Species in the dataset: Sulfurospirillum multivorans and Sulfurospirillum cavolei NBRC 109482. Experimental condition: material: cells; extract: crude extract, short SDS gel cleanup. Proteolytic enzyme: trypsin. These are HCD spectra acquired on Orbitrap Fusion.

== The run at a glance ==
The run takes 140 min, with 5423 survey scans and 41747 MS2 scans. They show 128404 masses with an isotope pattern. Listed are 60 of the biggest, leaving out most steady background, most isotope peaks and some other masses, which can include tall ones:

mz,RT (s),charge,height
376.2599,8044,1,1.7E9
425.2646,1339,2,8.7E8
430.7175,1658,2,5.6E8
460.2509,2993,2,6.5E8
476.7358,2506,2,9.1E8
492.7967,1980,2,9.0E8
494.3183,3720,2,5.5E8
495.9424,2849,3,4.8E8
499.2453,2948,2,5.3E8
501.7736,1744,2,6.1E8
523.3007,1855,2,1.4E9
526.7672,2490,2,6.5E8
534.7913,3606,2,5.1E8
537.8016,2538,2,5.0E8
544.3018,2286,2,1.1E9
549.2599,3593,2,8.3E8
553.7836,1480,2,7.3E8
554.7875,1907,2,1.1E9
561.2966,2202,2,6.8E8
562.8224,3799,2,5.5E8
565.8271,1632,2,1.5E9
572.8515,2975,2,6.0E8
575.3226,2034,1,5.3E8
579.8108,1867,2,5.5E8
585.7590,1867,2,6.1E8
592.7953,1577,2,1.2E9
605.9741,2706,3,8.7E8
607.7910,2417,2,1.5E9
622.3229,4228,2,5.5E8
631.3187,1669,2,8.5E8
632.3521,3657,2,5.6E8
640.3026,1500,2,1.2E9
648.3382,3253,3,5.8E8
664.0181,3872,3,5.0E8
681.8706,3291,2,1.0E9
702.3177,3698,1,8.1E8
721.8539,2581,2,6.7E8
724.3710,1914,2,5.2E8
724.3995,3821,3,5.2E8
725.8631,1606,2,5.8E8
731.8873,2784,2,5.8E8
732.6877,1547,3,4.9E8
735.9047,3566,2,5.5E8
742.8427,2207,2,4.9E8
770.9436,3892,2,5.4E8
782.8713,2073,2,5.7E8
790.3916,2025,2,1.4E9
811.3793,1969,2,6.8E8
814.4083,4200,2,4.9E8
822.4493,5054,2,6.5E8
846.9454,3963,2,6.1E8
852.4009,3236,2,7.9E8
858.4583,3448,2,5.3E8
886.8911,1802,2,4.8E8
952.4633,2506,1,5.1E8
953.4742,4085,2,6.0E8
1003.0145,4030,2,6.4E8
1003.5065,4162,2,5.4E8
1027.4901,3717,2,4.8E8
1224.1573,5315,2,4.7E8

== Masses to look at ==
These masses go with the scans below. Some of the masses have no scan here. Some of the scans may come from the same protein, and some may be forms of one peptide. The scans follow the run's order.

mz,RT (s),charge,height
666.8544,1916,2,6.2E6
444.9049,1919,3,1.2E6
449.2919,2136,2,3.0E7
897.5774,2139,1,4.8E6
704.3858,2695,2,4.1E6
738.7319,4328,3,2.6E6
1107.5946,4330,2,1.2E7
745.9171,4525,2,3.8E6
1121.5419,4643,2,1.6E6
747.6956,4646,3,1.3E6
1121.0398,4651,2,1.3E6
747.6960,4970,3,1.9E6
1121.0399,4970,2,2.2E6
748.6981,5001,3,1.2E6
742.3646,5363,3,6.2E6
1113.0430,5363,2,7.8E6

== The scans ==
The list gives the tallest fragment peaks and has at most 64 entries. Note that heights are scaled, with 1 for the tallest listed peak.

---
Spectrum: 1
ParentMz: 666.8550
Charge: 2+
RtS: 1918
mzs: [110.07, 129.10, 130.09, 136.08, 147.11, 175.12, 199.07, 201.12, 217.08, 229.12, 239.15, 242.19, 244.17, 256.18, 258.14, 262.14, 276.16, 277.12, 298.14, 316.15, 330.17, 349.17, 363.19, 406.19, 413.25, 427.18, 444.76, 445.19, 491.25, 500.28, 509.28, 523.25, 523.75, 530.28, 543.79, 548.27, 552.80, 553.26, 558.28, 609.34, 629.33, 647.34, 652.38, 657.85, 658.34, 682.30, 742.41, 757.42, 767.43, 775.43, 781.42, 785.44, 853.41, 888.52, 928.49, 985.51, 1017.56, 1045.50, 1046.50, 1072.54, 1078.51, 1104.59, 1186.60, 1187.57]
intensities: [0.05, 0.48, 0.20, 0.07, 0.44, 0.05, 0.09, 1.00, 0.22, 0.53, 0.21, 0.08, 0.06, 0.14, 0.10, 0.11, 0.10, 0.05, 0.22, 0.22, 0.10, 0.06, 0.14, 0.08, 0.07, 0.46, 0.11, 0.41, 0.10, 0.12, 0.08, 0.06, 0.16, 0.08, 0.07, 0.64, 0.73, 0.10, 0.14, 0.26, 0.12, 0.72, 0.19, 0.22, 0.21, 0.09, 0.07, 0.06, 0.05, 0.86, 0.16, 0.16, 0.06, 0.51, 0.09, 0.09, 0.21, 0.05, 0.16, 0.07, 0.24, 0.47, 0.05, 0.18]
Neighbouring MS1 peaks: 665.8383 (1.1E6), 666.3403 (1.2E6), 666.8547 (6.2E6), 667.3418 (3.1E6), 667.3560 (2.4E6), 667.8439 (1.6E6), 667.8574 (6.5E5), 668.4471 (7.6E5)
Peptide call: DLSEIKVGGASEK
Certainty: confident
Source protein: Thiol peroxidase (tpx, A0AA86E3E9)
Peak annotations: 129.10 y1-H2O; 130.09 y1-NH3; 147.11 y1; 199.07 SE-H2O internal; 201.12 a2; 217.08 SE internal; 229.12 b2; 242.19 IK internal; 258.14 y2-H2O; 276.16 y2; 298.14 b3-H2O; 316.15 b3; 330.17 LSE internal; 363.19 y3; 427.18 b4-H2O; 444.76 y9^2; 445.19 b4; 491.25 y5; 500.28 y10-H2O^2; 509.28 y10^2; 530.28 a5; 543.79 y11-H2O^2; 548.27 y6; 552.80 y11^2; 558.28 b5; 609.34 y12^2; 629.33 y7-H2O; 647.34 y7; 657.85 precursor-H2O^2; 658.34 precursor-NH3^2; 757.42 y8-H2O; 767.43 b7-H2O; 775.43 y8; 785.44 b7; 888.52 y9; 1017.56 y10; 1104.59 y11; 1186.60 b12
Looks chimeric with: VRPIADEFGSDK/2 at m/z 667.34, with 256.18 b2; 262.14 y2; 349.17 y3; 406.19 y4; 553.26 y5; 652.38 b6; 682.30 y6; 781.42 b7; 928.49 b8; 985.51 b9; 1072.54 b10; 1078.51 y10; 1187.57 b11

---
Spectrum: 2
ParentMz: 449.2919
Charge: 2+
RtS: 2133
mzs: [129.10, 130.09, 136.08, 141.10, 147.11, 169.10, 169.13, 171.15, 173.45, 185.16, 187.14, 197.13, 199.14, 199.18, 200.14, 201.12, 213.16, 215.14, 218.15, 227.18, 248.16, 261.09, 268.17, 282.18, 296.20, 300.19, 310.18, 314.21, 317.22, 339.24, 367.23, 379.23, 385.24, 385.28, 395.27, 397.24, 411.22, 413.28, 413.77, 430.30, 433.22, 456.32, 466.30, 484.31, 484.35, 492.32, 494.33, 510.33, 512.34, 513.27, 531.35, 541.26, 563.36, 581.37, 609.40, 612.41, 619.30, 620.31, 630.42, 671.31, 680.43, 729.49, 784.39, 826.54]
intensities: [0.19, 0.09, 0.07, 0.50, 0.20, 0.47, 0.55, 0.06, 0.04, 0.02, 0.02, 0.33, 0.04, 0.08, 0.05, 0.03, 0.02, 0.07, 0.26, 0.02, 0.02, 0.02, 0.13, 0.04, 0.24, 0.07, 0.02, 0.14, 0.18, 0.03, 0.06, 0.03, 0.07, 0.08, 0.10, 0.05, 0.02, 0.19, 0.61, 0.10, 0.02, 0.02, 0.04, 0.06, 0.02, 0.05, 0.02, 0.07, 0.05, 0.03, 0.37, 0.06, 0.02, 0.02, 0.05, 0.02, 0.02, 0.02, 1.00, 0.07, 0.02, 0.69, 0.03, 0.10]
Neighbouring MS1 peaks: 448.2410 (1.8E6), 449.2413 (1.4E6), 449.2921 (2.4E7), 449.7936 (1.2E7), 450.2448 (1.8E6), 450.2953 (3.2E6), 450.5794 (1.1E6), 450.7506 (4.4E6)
Peptide call: APVVTLVAK
Certainty: confident
Source protein: Thiol peroxidase (tpx, A0AA86E3E9)
Peak annotations: 129.10 y1-H2O; 130.09 y1-NH3; 141.10 a2; 147.11 y1; 169.10 b2; 169.13 PV-CO internal; 171.15 VV-CO internal; 185.16 LV-CO internal; 187.14 TL-CO internal; 197.13 PV internal; 199.14 VV internal; 200.14 y2-H2O; 201.12 y2-NH3; 213.16 LV internal; 215.14 TL internal; 218.15 y2; 268.17 b3; 296.20 PVV internal; 300.19 y3-NH3; 314.21 VTL internal; 317.22 y3; 339.24 a4; 367.23 b4; 385.24 TLVA internal; 397.24 PVVT internal; 413.28 y4-NH3; 413.77 y8^2; 430.30 y4; 510.33 PVVTL internal; 531.35 y5; 563.36 b6-H2O; 581.37 b6; 609.40 PVVTLV internal; 612.41 y6-H2O; 630.42 y6; 680.43 b7; 729.49 y7; 826.54 y8

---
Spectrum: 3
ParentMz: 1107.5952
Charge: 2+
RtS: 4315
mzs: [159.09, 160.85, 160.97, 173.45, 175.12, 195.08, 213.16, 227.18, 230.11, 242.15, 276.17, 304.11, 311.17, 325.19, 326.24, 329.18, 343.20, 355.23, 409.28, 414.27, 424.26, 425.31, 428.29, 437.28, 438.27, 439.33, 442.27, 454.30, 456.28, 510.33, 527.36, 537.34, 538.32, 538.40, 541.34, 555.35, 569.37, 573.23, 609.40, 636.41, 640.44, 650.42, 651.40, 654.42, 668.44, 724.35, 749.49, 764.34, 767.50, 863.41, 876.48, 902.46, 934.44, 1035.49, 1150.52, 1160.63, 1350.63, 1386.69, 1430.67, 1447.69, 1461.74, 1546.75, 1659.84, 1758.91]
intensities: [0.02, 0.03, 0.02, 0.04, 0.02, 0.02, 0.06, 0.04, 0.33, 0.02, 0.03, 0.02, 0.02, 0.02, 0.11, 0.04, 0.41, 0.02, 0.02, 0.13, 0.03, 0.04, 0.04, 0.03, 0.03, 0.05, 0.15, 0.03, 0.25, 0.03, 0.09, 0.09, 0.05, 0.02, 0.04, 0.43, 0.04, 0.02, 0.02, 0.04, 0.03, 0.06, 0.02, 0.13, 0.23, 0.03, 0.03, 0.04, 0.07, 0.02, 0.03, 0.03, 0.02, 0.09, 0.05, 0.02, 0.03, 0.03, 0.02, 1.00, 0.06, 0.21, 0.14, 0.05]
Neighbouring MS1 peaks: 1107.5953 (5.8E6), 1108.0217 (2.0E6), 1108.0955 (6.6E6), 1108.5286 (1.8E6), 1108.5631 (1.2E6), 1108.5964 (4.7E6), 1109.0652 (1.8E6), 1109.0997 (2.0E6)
Peptide call: TQIIVIVPSLDTAVC[Carbamidomethyl]AQETR
Certainty: confident
Source protein: Thiol peroxidase (tpx, A0AA86E3E9)
Peak annotations: 175.12 y1; 213.16 IV internal; 227.18 II internal; 230.11 b2; 242.15 QI internal; 276.17 y2; 325.19 b3-H2O; 326.24 IIV internal; 343.20 b3; 355.23 QII internal; 409.28 VIVP internal; 425.31 IVIV internal; 428.29 a4; 438.27 b4-H2O; 439.33 IIVI internal; 454.30 QIIV internal; 456.28 b4; 527.36 a5; 537.34 b5-H2O; 538.32 b5-NH3; 555.35 b5; 640.44 a6; 650.42 b6-H2O; 651.40 b6-NH3; 668.44 b6; 724.35 y13^2; 749.49 b7-H2O; 764.34 y6; 767.50 b7; 863.41 y7; 934.44 y8; 1035.49 y9; 1150.52 y10; 1350.63 y12; 1430.67 y13-NH3; 1447.69 y13; 1546.75 y14; 1659.84 y15; 1758.91 y16

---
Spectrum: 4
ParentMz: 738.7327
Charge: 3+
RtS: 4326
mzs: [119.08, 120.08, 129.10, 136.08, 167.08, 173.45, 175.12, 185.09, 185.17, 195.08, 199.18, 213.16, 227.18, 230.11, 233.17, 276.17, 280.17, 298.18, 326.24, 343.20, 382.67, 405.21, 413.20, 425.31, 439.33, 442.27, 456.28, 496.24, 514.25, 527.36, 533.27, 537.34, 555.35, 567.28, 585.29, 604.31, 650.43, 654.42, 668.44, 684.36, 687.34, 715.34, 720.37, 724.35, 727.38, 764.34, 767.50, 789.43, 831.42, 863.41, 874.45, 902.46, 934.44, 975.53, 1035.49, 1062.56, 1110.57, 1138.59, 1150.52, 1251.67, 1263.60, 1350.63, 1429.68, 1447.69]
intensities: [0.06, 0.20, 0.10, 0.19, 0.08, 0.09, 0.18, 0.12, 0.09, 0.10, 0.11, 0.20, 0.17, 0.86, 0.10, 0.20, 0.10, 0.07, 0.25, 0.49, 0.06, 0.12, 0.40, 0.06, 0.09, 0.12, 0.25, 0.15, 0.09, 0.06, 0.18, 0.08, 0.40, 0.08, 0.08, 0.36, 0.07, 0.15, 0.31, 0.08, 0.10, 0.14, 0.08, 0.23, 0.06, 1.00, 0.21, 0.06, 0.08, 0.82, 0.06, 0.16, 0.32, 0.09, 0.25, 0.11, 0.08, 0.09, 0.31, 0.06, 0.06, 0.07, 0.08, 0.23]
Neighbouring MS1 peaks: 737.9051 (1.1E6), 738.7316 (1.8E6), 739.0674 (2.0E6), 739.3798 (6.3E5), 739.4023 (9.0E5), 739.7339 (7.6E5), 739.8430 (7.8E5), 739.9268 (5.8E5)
The same neutral mass as scan 3, in a different charge state and at about the same time. The peaks in common include that scan's y6, y7, y8, y9, y10, y12, y13 and y13^2.
Peptide call: TQIIVIVPSLDTAVC[Carbamidomethyl]AQETR
Certainty: confident
Source protein: Thiol peroxidase (tpx, A0AA86E3E9)
Peak annotations: 167.08 PS-H2O internal; 175.12 y1; 185.09 PS internal; 185.17 IV-CO internal; 199.18 II-CO internal; 213.16 IV internal; 227.18 II internal; 230.11 b2; 276.17 y2; 280.17 PSL-H2O internal; 298.18 PSL internal; 326.24 IIV internal; 343.20 b3; 382.67 y6^2; 405.21 y3; 413.20 PSLD internal; 425.31 IVIV internal; 439.33 IIVI internal; 456.28 b4; 514.25 PSLDT internal; 527.36 a5; 533.27 y4; 537.34 b5-H2O; 555.35 b5; 585.29 PSLDTA internal; 604.31 y5; 650.43 b6-H2O; 668.44 b6; 715.34 y13-H2O^2; 724.35 y13^2; 764.34 y6; 767.50 b7; 863.41 y7; 934.44 y8; 1035.49 y9; 1150.52 y10; 1263.60 y11; 1350.63 y12; 1429.68 y13-H2O; 1447.69 y13

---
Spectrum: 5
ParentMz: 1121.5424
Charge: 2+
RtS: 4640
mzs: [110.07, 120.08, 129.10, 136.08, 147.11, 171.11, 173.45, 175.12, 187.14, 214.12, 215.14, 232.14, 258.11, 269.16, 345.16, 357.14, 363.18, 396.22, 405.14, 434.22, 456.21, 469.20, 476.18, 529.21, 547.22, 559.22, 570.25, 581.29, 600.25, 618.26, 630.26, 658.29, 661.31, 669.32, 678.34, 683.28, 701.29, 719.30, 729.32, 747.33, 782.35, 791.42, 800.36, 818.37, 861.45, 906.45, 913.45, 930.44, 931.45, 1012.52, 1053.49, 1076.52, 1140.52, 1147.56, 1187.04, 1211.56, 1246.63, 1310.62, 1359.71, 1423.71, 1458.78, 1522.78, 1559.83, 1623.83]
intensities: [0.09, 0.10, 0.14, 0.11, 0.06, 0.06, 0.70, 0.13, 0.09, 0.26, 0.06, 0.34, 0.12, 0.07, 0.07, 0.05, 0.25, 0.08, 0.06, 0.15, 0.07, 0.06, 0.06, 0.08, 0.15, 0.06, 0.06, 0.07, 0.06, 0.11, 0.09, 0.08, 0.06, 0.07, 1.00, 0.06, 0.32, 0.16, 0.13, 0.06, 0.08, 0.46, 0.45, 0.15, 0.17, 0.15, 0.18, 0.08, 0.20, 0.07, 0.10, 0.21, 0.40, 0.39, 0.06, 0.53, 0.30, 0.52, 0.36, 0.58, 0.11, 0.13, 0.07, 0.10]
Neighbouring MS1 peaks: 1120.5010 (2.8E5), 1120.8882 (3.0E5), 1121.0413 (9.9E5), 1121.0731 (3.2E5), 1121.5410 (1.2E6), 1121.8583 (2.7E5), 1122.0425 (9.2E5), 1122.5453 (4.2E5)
Peptide call: AAAMSDATVIVASM[Oxidation]DLPFAMGR as its M+1 isotope
Certainty: confident
Source protein: Thiol peroxidase (tpx, A0AA86E3E9)
Peak annotations: 120.08 imm(F); 171.11 VA internal; 175.12 y1; 214.12 b3; 232.14 y2; 345.16 b4; 363.18 y3; 405.14 AMSD internal; 434.22 y4; 529.21 b6-H2O; 547.22 b6; 581.29 y5; 600.25 b7-H2O; 618.26 b7; 661.31 y6-NH3; 678.34 y6; 701.29 b8-H2O; 719.30 b8; 791.42 y7; 800.36 b9-H2O; 818.37 b9; 906.45 y8; 913.45 b10-H2O; 931.45 b10; 1012.52 b11-H2O; 1053.49 y9; 1076.52 y21-H2O^2; 1140.52 y10; 1147.56 y11-CH4SO; 1211.56 y11; 1246.63 y12-CH4SO; 1310.62 y12; 1359.71 y13-CH4SO; 1423.71 y13; 1458.78 y14-CH4SO; 1522.78 y14; 1559.83 y15-CH4SO; 1623.83 y15

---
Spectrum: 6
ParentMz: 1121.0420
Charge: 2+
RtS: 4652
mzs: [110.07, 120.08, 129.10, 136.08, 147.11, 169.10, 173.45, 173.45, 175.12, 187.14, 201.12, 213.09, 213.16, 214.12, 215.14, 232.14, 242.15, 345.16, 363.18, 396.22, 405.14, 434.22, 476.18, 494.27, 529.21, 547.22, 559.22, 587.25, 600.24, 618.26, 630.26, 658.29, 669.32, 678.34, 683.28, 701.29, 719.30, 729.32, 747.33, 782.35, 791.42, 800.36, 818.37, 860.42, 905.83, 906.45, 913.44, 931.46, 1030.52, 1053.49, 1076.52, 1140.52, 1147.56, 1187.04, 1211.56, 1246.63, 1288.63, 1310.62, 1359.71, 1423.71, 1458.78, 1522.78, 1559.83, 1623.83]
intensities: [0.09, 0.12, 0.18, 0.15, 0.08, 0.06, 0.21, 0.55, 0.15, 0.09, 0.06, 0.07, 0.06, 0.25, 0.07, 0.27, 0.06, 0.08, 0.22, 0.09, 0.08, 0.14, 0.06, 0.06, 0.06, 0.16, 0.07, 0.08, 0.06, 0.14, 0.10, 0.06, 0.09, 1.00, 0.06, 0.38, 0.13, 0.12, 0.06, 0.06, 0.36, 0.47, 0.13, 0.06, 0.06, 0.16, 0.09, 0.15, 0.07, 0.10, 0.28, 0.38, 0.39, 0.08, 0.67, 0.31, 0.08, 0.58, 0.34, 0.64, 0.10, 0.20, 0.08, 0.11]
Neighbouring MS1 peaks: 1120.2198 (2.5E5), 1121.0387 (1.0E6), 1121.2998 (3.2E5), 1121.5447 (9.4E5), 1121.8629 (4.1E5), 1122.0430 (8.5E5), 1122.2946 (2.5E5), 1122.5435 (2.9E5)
Peptide call: AAAMSDATVIVASM[Oxidation]DLPFAMGR
Certainty: confident
Source protein: Thiol peroxidase (tpx, A0AA86E3E9)
Peak annotations: 120.08 imm(F); 175.12 y1; 201.12 TV internal; 213.16 VI internal; 214.12 b3; 232.14 y2; 345.16 b4; 363.18 y3; 405.14 AMSD internal; 434.22 y4; 529.21 b6-H2O; 547.22 b6; 600.24 b7-H2O; 618.26 b7; 678.34 y6; 701.29 b8-H2O; 719.30 b8; 791.42 y7; 800.36 b9-H2O; 818.37 b9; 906.45 y8; 913.44 b10-H2O; 931.46 b10; 1030.52 b11; 1053.49 y9; 1076.52 y21-H2O^2; 1140.52 y10; 1147.56 y11-CH4SO; 1211.56 y11; 1246.63 y12-CH4SO; 1310.62 y12; 1359.71 y13-CH4SO; 1423.71 y13; 1458.78 y14-CH4SO; 1522.78 y14; 1559.83 y15-CH4SO; 1623.83 y15

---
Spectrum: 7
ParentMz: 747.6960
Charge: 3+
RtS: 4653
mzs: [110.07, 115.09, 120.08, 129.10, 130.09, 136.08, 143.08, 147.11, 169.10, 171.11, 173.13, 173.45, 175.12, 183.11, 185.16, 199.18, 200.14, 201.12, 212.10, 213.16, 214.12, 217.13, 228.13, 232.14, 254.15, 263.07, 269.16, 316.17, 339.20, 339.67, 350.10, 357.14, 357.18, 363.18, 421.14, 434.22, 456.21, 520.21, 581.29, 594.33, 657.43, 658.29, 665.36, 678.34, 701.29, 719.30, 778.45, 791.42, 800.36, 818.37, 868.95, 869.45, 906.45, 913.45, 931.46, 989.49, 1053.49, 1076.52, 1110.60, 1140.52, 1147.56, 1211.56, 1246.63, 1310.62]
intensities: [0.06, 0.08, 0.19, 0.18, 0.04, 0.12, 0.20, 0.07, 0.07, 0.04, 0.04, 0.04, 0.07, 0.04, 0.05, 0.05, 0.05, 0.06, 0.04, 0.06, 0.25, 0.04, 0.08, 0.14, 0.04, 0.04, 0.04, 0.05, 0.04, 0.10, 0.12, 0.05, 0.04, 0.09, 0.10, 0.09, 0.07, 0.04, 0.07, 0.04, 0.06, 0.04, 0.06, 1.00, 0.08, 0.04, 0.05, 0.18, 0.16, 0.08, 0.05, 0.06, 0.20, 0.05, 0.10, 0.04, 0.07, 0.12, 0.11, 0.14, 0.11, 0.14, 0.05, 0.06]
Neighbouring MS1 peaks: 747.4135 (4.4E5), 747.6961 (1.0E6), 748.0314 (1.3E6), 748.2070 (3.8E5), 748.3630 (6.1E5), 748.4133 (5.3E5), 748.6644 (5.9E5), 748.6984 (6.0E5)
The same neutral mass as scan 6, at another charge and at about the same time. Shared peaks include scan 6's y4, y6, y7, y8, y9, y10, y11 and y12.
Peptide call: AAAMSDATVIVASM[Oxidation]DLPFAMGR
Certainty: confident
Source protein: Thiol peroxidase (tpx, A0AA86E3E9)
Peak annotations: 115.09 a2; 120.08 imm(F); 143.08 b2; 171.11 VA internal; 173.13 TV-CO internal; 175.12 y1; 183.11 TV-H2O internal; 185.16 VI-CO internal; 201.12 TV internal; 213.16 VI internal; 214.12 b3; 232.14 y2; 263.07 M[Oxidation]D internal; 316.17 PFA internal; 339.67 y6^2; 350.10 SM[Oxidation]D internal; 363.18 y3; 421.14 ASM[Oxidation]D internal; 434.22 y4; 581.29 y5; 678.34 y6; 701.29 b8-H2O; 719.30 b8; 791.42 y7; 800.36 b9-H2O; 818.37 b9; 906.45 y8; 913.45 b10-H2O; 931.46 b10; 989.49 y9-CH4SO; 1053.49 y9; 1076.52 y21-H2O^2; 1140.52 y10; 1147.56 y11-CH4SO; 1211.56 y11; 1246.63 y12-CH4SO; 1310.62 y12

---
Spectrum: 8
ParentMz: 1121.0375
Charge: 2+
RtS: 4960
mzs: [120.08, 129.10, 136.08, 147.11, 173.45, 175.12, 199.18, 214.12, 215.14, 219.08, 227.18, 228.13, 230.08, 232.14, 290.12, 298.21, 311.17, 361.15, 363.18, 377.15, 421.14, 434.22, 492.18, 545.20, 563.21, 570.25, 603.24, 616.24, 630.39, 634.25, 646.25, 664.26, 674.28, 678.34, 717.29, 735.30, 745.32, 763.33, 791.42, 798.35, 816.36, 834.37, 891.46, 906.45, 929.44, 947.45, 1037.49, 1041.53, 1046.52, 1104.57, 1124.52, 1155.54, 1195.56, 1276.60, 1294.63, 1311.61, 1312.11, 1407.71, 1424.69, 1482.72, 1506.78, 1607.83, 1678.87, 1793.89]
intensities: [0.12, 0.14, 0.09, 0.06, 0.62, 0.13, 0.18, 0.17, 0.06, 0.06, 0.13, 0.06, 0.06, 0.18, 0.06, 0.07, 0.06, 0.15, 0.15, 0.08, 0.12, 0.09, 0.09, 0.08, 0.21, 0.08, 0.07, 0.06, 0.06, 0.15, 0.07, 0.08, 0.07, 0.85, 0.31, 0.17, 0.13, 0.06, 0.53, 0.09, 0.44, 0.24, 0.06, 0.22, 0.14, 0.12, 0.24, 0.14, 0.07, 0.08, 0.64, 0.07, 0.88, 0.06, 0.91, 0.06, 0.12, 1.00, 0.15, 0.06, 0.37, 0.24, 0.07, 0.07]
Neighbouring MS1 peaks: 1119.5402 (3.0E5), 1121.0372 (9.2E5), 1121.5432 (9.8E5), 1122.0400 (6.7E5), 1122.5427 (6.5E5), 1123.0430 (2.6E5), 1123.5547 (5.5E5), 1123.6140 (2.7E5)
Same neutral mass as scan 7, in a different charge state, but 5 min later. A modification may sit on another residue here, which would move the fragments between the two sites. The peaks in common include scan 7's b3, y1, y2, y3, y4, y6, y7 and y8.
Peptide call: AAAM[Oxidation]SDATVIVASMDLPFAMGR
Certainty: confident
Source protein: Thiol peroxidase (tpx, A0AA86E3E9)
Peak annotations: 120.08 imm(F); 175.12 y1; 214.12 b3; 219.08 AM[Oxidation] internal; 232.14 y2; 290.12 AAM[Oxidation] internal; 361.15 b4; 363.18 y3; 377.15 AAM[Oxidation]S internal; 421.14 AM[Oxidation]SD internal; 434.22 y4; 545.20 b6-H2O; 563.21 b6; 570.25 b7-CH4SO; 616.24 b7-H2O; 634.25 b7; 678.34 y6; 717.29 b8-H2O; 735.30 b8; 791.42 y7; 816.36 b9-H2O; 834.37 b9; 906.45 y8; 929.44 b10-H2O; 947.45 b10; 1037.49 y9; 1046.52 b11; 1124.52 y10; 1195.56 y11; 1294.63 y12; 1407.71 y13; 1506.78 y14; 1607.83 y15; 1678.87 y16; 1793.89 y17

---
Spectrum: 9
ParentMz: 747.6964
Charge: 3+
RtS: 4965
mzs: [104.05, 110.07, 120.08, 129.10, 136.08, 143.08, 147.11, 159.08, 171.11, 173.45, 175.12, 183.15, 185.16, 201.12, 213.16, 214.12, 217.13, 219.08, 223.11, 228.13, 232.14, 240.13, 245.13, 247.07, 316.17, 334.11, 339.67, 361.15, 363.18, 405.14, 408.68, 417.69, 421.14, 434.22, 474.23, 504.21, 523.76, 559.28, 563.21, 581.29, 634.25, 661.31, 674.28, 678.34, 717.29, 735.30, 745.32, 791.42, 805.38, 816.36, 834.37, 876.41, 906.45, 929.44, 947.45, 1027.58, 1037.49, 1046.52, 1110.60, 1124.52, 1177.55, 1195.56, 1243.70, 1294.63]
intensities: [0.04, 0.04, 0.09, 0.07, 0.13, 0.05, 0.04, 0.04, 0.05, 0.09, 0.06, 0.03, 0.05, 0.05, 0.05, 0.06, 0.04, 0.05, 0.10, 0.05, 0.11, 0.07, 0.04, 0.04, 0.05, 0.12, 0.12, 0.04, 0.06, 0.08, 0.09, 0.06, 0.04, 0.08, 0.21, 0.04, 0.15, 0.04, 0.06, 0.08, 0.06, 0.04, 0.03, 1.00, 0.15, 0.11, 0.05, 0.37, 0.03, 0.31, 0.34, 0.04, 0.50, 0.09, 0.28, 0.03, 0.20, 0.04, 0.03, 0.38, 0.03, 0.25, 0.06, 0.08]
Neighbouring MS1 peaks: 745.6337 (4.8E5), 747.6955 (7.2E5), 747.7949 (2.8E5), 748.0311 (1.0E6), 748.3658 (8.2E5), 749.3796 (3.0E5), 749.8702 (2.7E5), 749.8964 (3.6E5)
Same precursor as scan 7, but 5 min later. A modification may sit on another residue here, which would move the fragments between the two sites. Recurring here: that scan's y2, y3, y4, y5, y6, y6^2, y7 and y8.
Peptide call: AAAM[Oxidation]SDATVIVASMDLPFAMGR
Certainty: confident
Source protein: Thiol peroxidase (tpx, A0AA86E3E9)
Peak annotations: 104.05 imm(M); 120.08 imm(F); 143.08 b2; 159.08 AS internal; 171.11 VA internal; 175.12 y1; 185.16 VI-CO internal; 201.12 TV internal; 213.16 VI internal; 214.12 b3; 217.13 PF-CO internal; 219.08 AM[Oxidation] internal; 232.14 y2; 245.13 PF internal; 247.07 MD internal; 316.17 PFA internal; 334.11 SMD internal; 339.67 y6^2; 361.15 b4; 363.18 y3; 405.14 ASMD internal; 421.14 AM[Oxidation]SD internal; 434.22 y4; 563.21 b6; 581.29 y5; 634.25 b7; 661.31 y6-NH3; 678.34 y6; 717.29 b8-H2O; 735.30 b8; 791.42 y7; 816.36 b9-H2O; 834.37 b9; 906.45 y8; 929.44 b10-H2O; 947.45 b10; 1037.49 y9; 1046.52 b11; 1124.52 y10; 1177.55 y11-H2O; 1195.56 y11; 1294.63 y12

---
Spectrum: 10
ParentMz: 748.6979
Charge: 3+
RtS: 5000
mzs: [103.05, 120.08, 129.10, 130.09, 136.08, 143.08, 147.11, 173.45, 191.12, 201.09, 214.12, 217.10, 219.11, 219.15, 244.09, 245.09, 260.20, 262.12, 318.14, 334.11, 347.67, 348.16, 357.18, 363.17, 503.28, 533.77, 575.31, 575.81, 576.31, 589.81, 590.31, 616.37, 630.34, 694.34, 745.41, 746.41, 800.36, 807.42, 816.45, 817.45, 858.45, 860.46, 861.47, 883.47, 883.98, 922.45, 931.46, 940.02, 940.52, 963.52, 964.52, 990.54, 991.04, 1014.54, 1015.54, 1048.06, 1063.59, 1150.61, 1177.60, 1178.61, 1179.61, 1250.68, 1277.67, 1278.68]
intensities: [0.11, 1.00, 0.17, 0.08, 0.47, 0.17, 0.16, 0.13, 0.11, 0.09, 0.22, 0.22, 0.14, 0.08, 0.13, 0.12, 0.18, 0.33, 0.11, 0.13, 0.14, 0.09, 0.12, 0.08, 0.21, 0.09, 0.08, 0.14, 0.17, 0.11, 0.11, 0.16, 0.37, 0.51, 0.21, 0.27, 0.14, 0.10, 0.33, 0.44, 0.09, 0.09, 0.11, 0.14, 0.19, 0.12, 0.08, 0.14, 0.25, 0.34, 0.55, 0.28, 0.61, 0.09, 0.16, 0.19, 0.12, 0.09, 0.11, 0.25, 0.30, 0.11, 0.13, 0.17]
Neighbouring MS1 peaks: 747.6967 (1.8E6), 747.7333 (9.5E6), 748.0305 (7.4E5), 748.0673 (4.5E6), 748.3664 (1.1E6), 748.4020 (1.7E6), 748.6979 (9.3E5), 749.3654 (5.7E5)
Peptide call: AAAMSDATVIVASMDLPFAM[Oxidation]GR as its M+3 isotope
Certainty: probable
Source protein: Thiol peroxidase (tpx, A0AA86E3E9)
Peak annotations: 120.08 imm(F); 143.08 b2; 214.12 b3; 217.10 y4-NH3^2; 334.11 MSD internal; 347.67 y6^2; 630.34 y6-CH4SO; 694.34 y6; 800.36 b9-H2O; 807.42 y7; 858.45 y8-CH4SO; 922.45 y8; 931.46 b10

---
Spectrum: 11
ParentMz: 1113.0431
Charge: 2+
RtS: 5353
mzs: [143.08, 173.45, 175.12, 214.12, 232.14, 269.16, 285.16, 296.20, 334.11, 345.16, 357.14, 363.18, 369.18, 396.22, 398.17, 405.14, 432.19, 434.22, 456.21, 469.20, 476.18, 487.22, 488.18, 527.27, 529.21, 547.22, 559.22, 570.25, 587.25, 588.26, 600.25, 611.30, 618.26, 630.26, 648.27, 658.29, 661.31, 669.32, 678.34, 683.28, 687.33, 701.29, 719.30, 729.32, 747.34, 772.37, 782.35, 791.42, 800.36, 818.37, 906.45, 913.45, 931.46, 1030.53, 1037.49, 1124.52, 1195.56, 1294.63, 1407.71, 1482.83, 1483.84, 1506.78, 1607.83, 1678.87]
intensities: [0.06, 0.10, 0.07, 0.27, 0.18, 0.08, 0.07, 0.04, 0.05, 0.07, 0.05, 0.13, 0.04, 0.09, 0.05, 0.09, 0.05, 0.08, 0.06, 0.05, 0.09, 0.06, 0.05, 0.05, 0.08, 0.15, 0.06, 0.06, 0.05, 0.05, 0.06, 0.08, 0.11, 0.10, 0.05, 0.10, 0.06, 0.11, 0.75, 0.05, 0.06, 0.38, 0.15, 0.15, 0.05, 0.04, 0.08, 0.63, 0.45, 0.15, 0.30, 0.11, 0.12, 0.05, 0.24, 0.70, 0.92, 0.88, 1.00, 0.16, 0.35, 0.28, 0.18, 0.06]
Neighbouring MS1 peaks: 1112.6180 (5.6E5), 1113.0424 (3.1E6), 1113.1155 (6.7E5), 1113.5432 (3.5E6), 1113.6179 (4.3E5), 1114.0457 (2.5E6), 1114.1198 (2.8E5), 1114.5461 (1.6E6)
Relative to scan 8, the neutral mass is about 15.99 Da lighter. Shared peaks include that scan's y9, y10, y11, y12, y13, y14, y15 and y16. Shifted by that mass: scan 8's b4 to 345.16, b6 to 547.22, b7 to 618.26, b8 to 719.30, b9 to 818.37.
Peptide call: AAAMSDATVIVASMDLPFAMGR
Certainty: confident
Source protein: Thiol peroxidase (tpx, A0AA86E3E9)
Peak annotations: 143.08 b2; 175.12 y1; 214.12 b3; 232.14 y2; 334.11 MSD internal; 345.16 b4; 363.18 y3; 405.14 AMSD internal; 432.19 b5; 434.22 y4; 529.21 b6-H2O; 547.22 b6; 600.25 b7-H2O; 618.26 b7; 661.31 y6-NH3; 678.34 y6; 701.29 b8-H2O; 719.30 b8; 791.42 y7; 800.36 b9-H2O; 818.37 b9; 906.45 y8; 913.45 b10-H2O; 931.46 b10; 1030.53 b11; 1037.49 y9; 1124.52 y10; 1195.56 y11; 1294.63 y12; 1407.71 y13; 1506.78 y14; 1607.83 y15; 1678.87 y16

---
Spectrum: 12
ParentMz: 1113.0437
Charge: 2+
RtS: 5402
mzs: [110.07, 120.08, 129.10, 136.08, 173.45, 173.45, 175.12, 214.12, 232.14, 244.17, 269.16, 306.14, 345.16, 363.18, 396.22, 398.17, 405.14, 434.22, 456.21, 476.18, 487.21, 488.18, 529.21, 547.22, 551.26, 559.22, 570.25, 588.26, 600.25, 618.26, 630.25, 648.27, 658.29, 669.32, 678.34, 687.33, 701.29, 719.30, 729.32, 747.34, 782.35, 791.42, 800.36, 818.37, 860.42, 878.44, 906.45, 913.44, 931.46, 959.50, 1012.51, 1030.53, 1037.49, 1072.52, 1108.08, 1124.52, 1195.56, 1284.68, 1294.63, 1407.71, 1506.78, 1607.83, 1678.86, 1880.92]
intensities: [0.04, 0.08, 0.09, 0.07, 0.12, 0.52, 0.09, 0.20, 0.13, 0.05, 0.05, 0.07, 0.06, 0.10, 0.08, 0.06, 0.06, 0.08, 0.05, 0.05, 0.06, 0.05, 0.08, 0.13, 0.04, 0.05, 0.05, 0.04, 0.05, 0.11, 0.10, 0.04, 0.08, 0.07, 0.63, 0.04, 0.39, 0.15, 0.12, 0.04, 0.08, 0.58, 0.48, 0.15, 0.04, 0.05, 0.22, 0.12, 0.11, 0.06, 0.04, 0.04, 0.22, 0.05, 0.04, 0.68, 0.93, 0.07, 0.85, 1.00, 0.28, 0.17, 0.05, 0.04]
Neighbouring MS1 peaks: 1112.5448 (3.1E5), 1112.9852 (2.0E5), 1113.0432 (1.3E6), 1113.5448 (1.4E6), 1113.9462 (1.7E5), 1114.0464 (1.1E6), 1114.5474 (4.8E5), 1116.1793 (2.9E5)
The same precursor as scan 11. Recurring here: scan 11's y9, y10, y11, y12, y13, y14, y15 and y16.
Peptide call: AAAMSDATVIVASMDLPFAMGR
Certainty: confident
Source protein: Thiol peroxidase (tpx, A0AA86E3E9)
Peak annotations: 120.08 imm(F); 175.12 y1; 214.12 b3; 232.14 y2; 345.16 b4; 363.18 y3; 405.14 AMSD internal; 434.22 y4; 529.21 b6-H2O; 547.22 b6; 600.25 b7-H2O; 618.26 b7; 678.34 y6; 701.29 b8-H2O; 719.30 b8; 791.42 y7; 800.36 b9-H2O; 818.37 b9; 906.45 y8; 913.44 b10-H2O; 931.46 b10; 1012.51 b11-H2O; 1030.53 b11; 1037.49 y9; 1124.52 y10; 1195.56 y11; 1294.63 y12; 1407.71 y13; 1506.78 y14; 1607.83 y15; 1678.86 y16; 1880.92 y18

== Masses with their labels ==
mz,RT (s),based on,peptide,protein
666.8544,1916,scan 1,DLSEIKVGGASEK,tpx
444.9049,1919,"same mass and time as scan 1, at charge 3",DLSEIKVGGASEK,tpx
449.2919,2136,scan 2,APVVTLVAK,tpx
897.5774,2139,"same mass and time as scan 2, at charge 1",APVVTLVAK,tpx
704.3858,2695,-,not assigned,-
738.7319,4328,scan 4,TQIIVIVPSLDTAVC[Carbamidomethyl]AQETR,tpx
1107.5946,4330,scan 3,TQIIVIVPSLDTAVC[Carbamidomethyl]AQETR,tpx
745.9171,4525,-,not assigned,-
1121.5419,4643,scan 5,AAAMSDATVIVASM[Oxidation]DLPFAMGR as its M+1 isotope,tpx
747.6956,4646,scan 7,AAAMSDATVIVASM[Oxidation]DLPFAMGR,tpx
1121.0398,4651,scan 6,AAAMSDATVIVASM[Oxidation]DLPFAMGR,tpx
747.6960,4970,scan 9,AAAM[Oxidation]SDATVIVASMDLPFAMGR,tpx
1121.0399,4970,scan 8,AAAM[Oxidation]SDATVIVASMDLPFAMGR,tpx
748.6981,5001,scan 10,AAAMSDATVIVASMDLPFAM[Oxidation]GR as its M+3 isotope,tpx
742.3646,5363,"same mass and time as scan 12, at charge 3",AAAMSDATVIVASMDLPFAMGR,tpx
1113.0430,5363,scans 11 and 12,AAAMSDATVIVASMDLPFAMGR,tpx

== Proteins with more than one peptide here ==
- Scans 1, 2, 3, 4, 5, 6, 7, 8, 9, 10, 11 and 12: 4 peptides of Thiol peroxidase (tpx, A0AA86E3E9). These scans cover residues 24-65 and 71-92 of its 182 residues.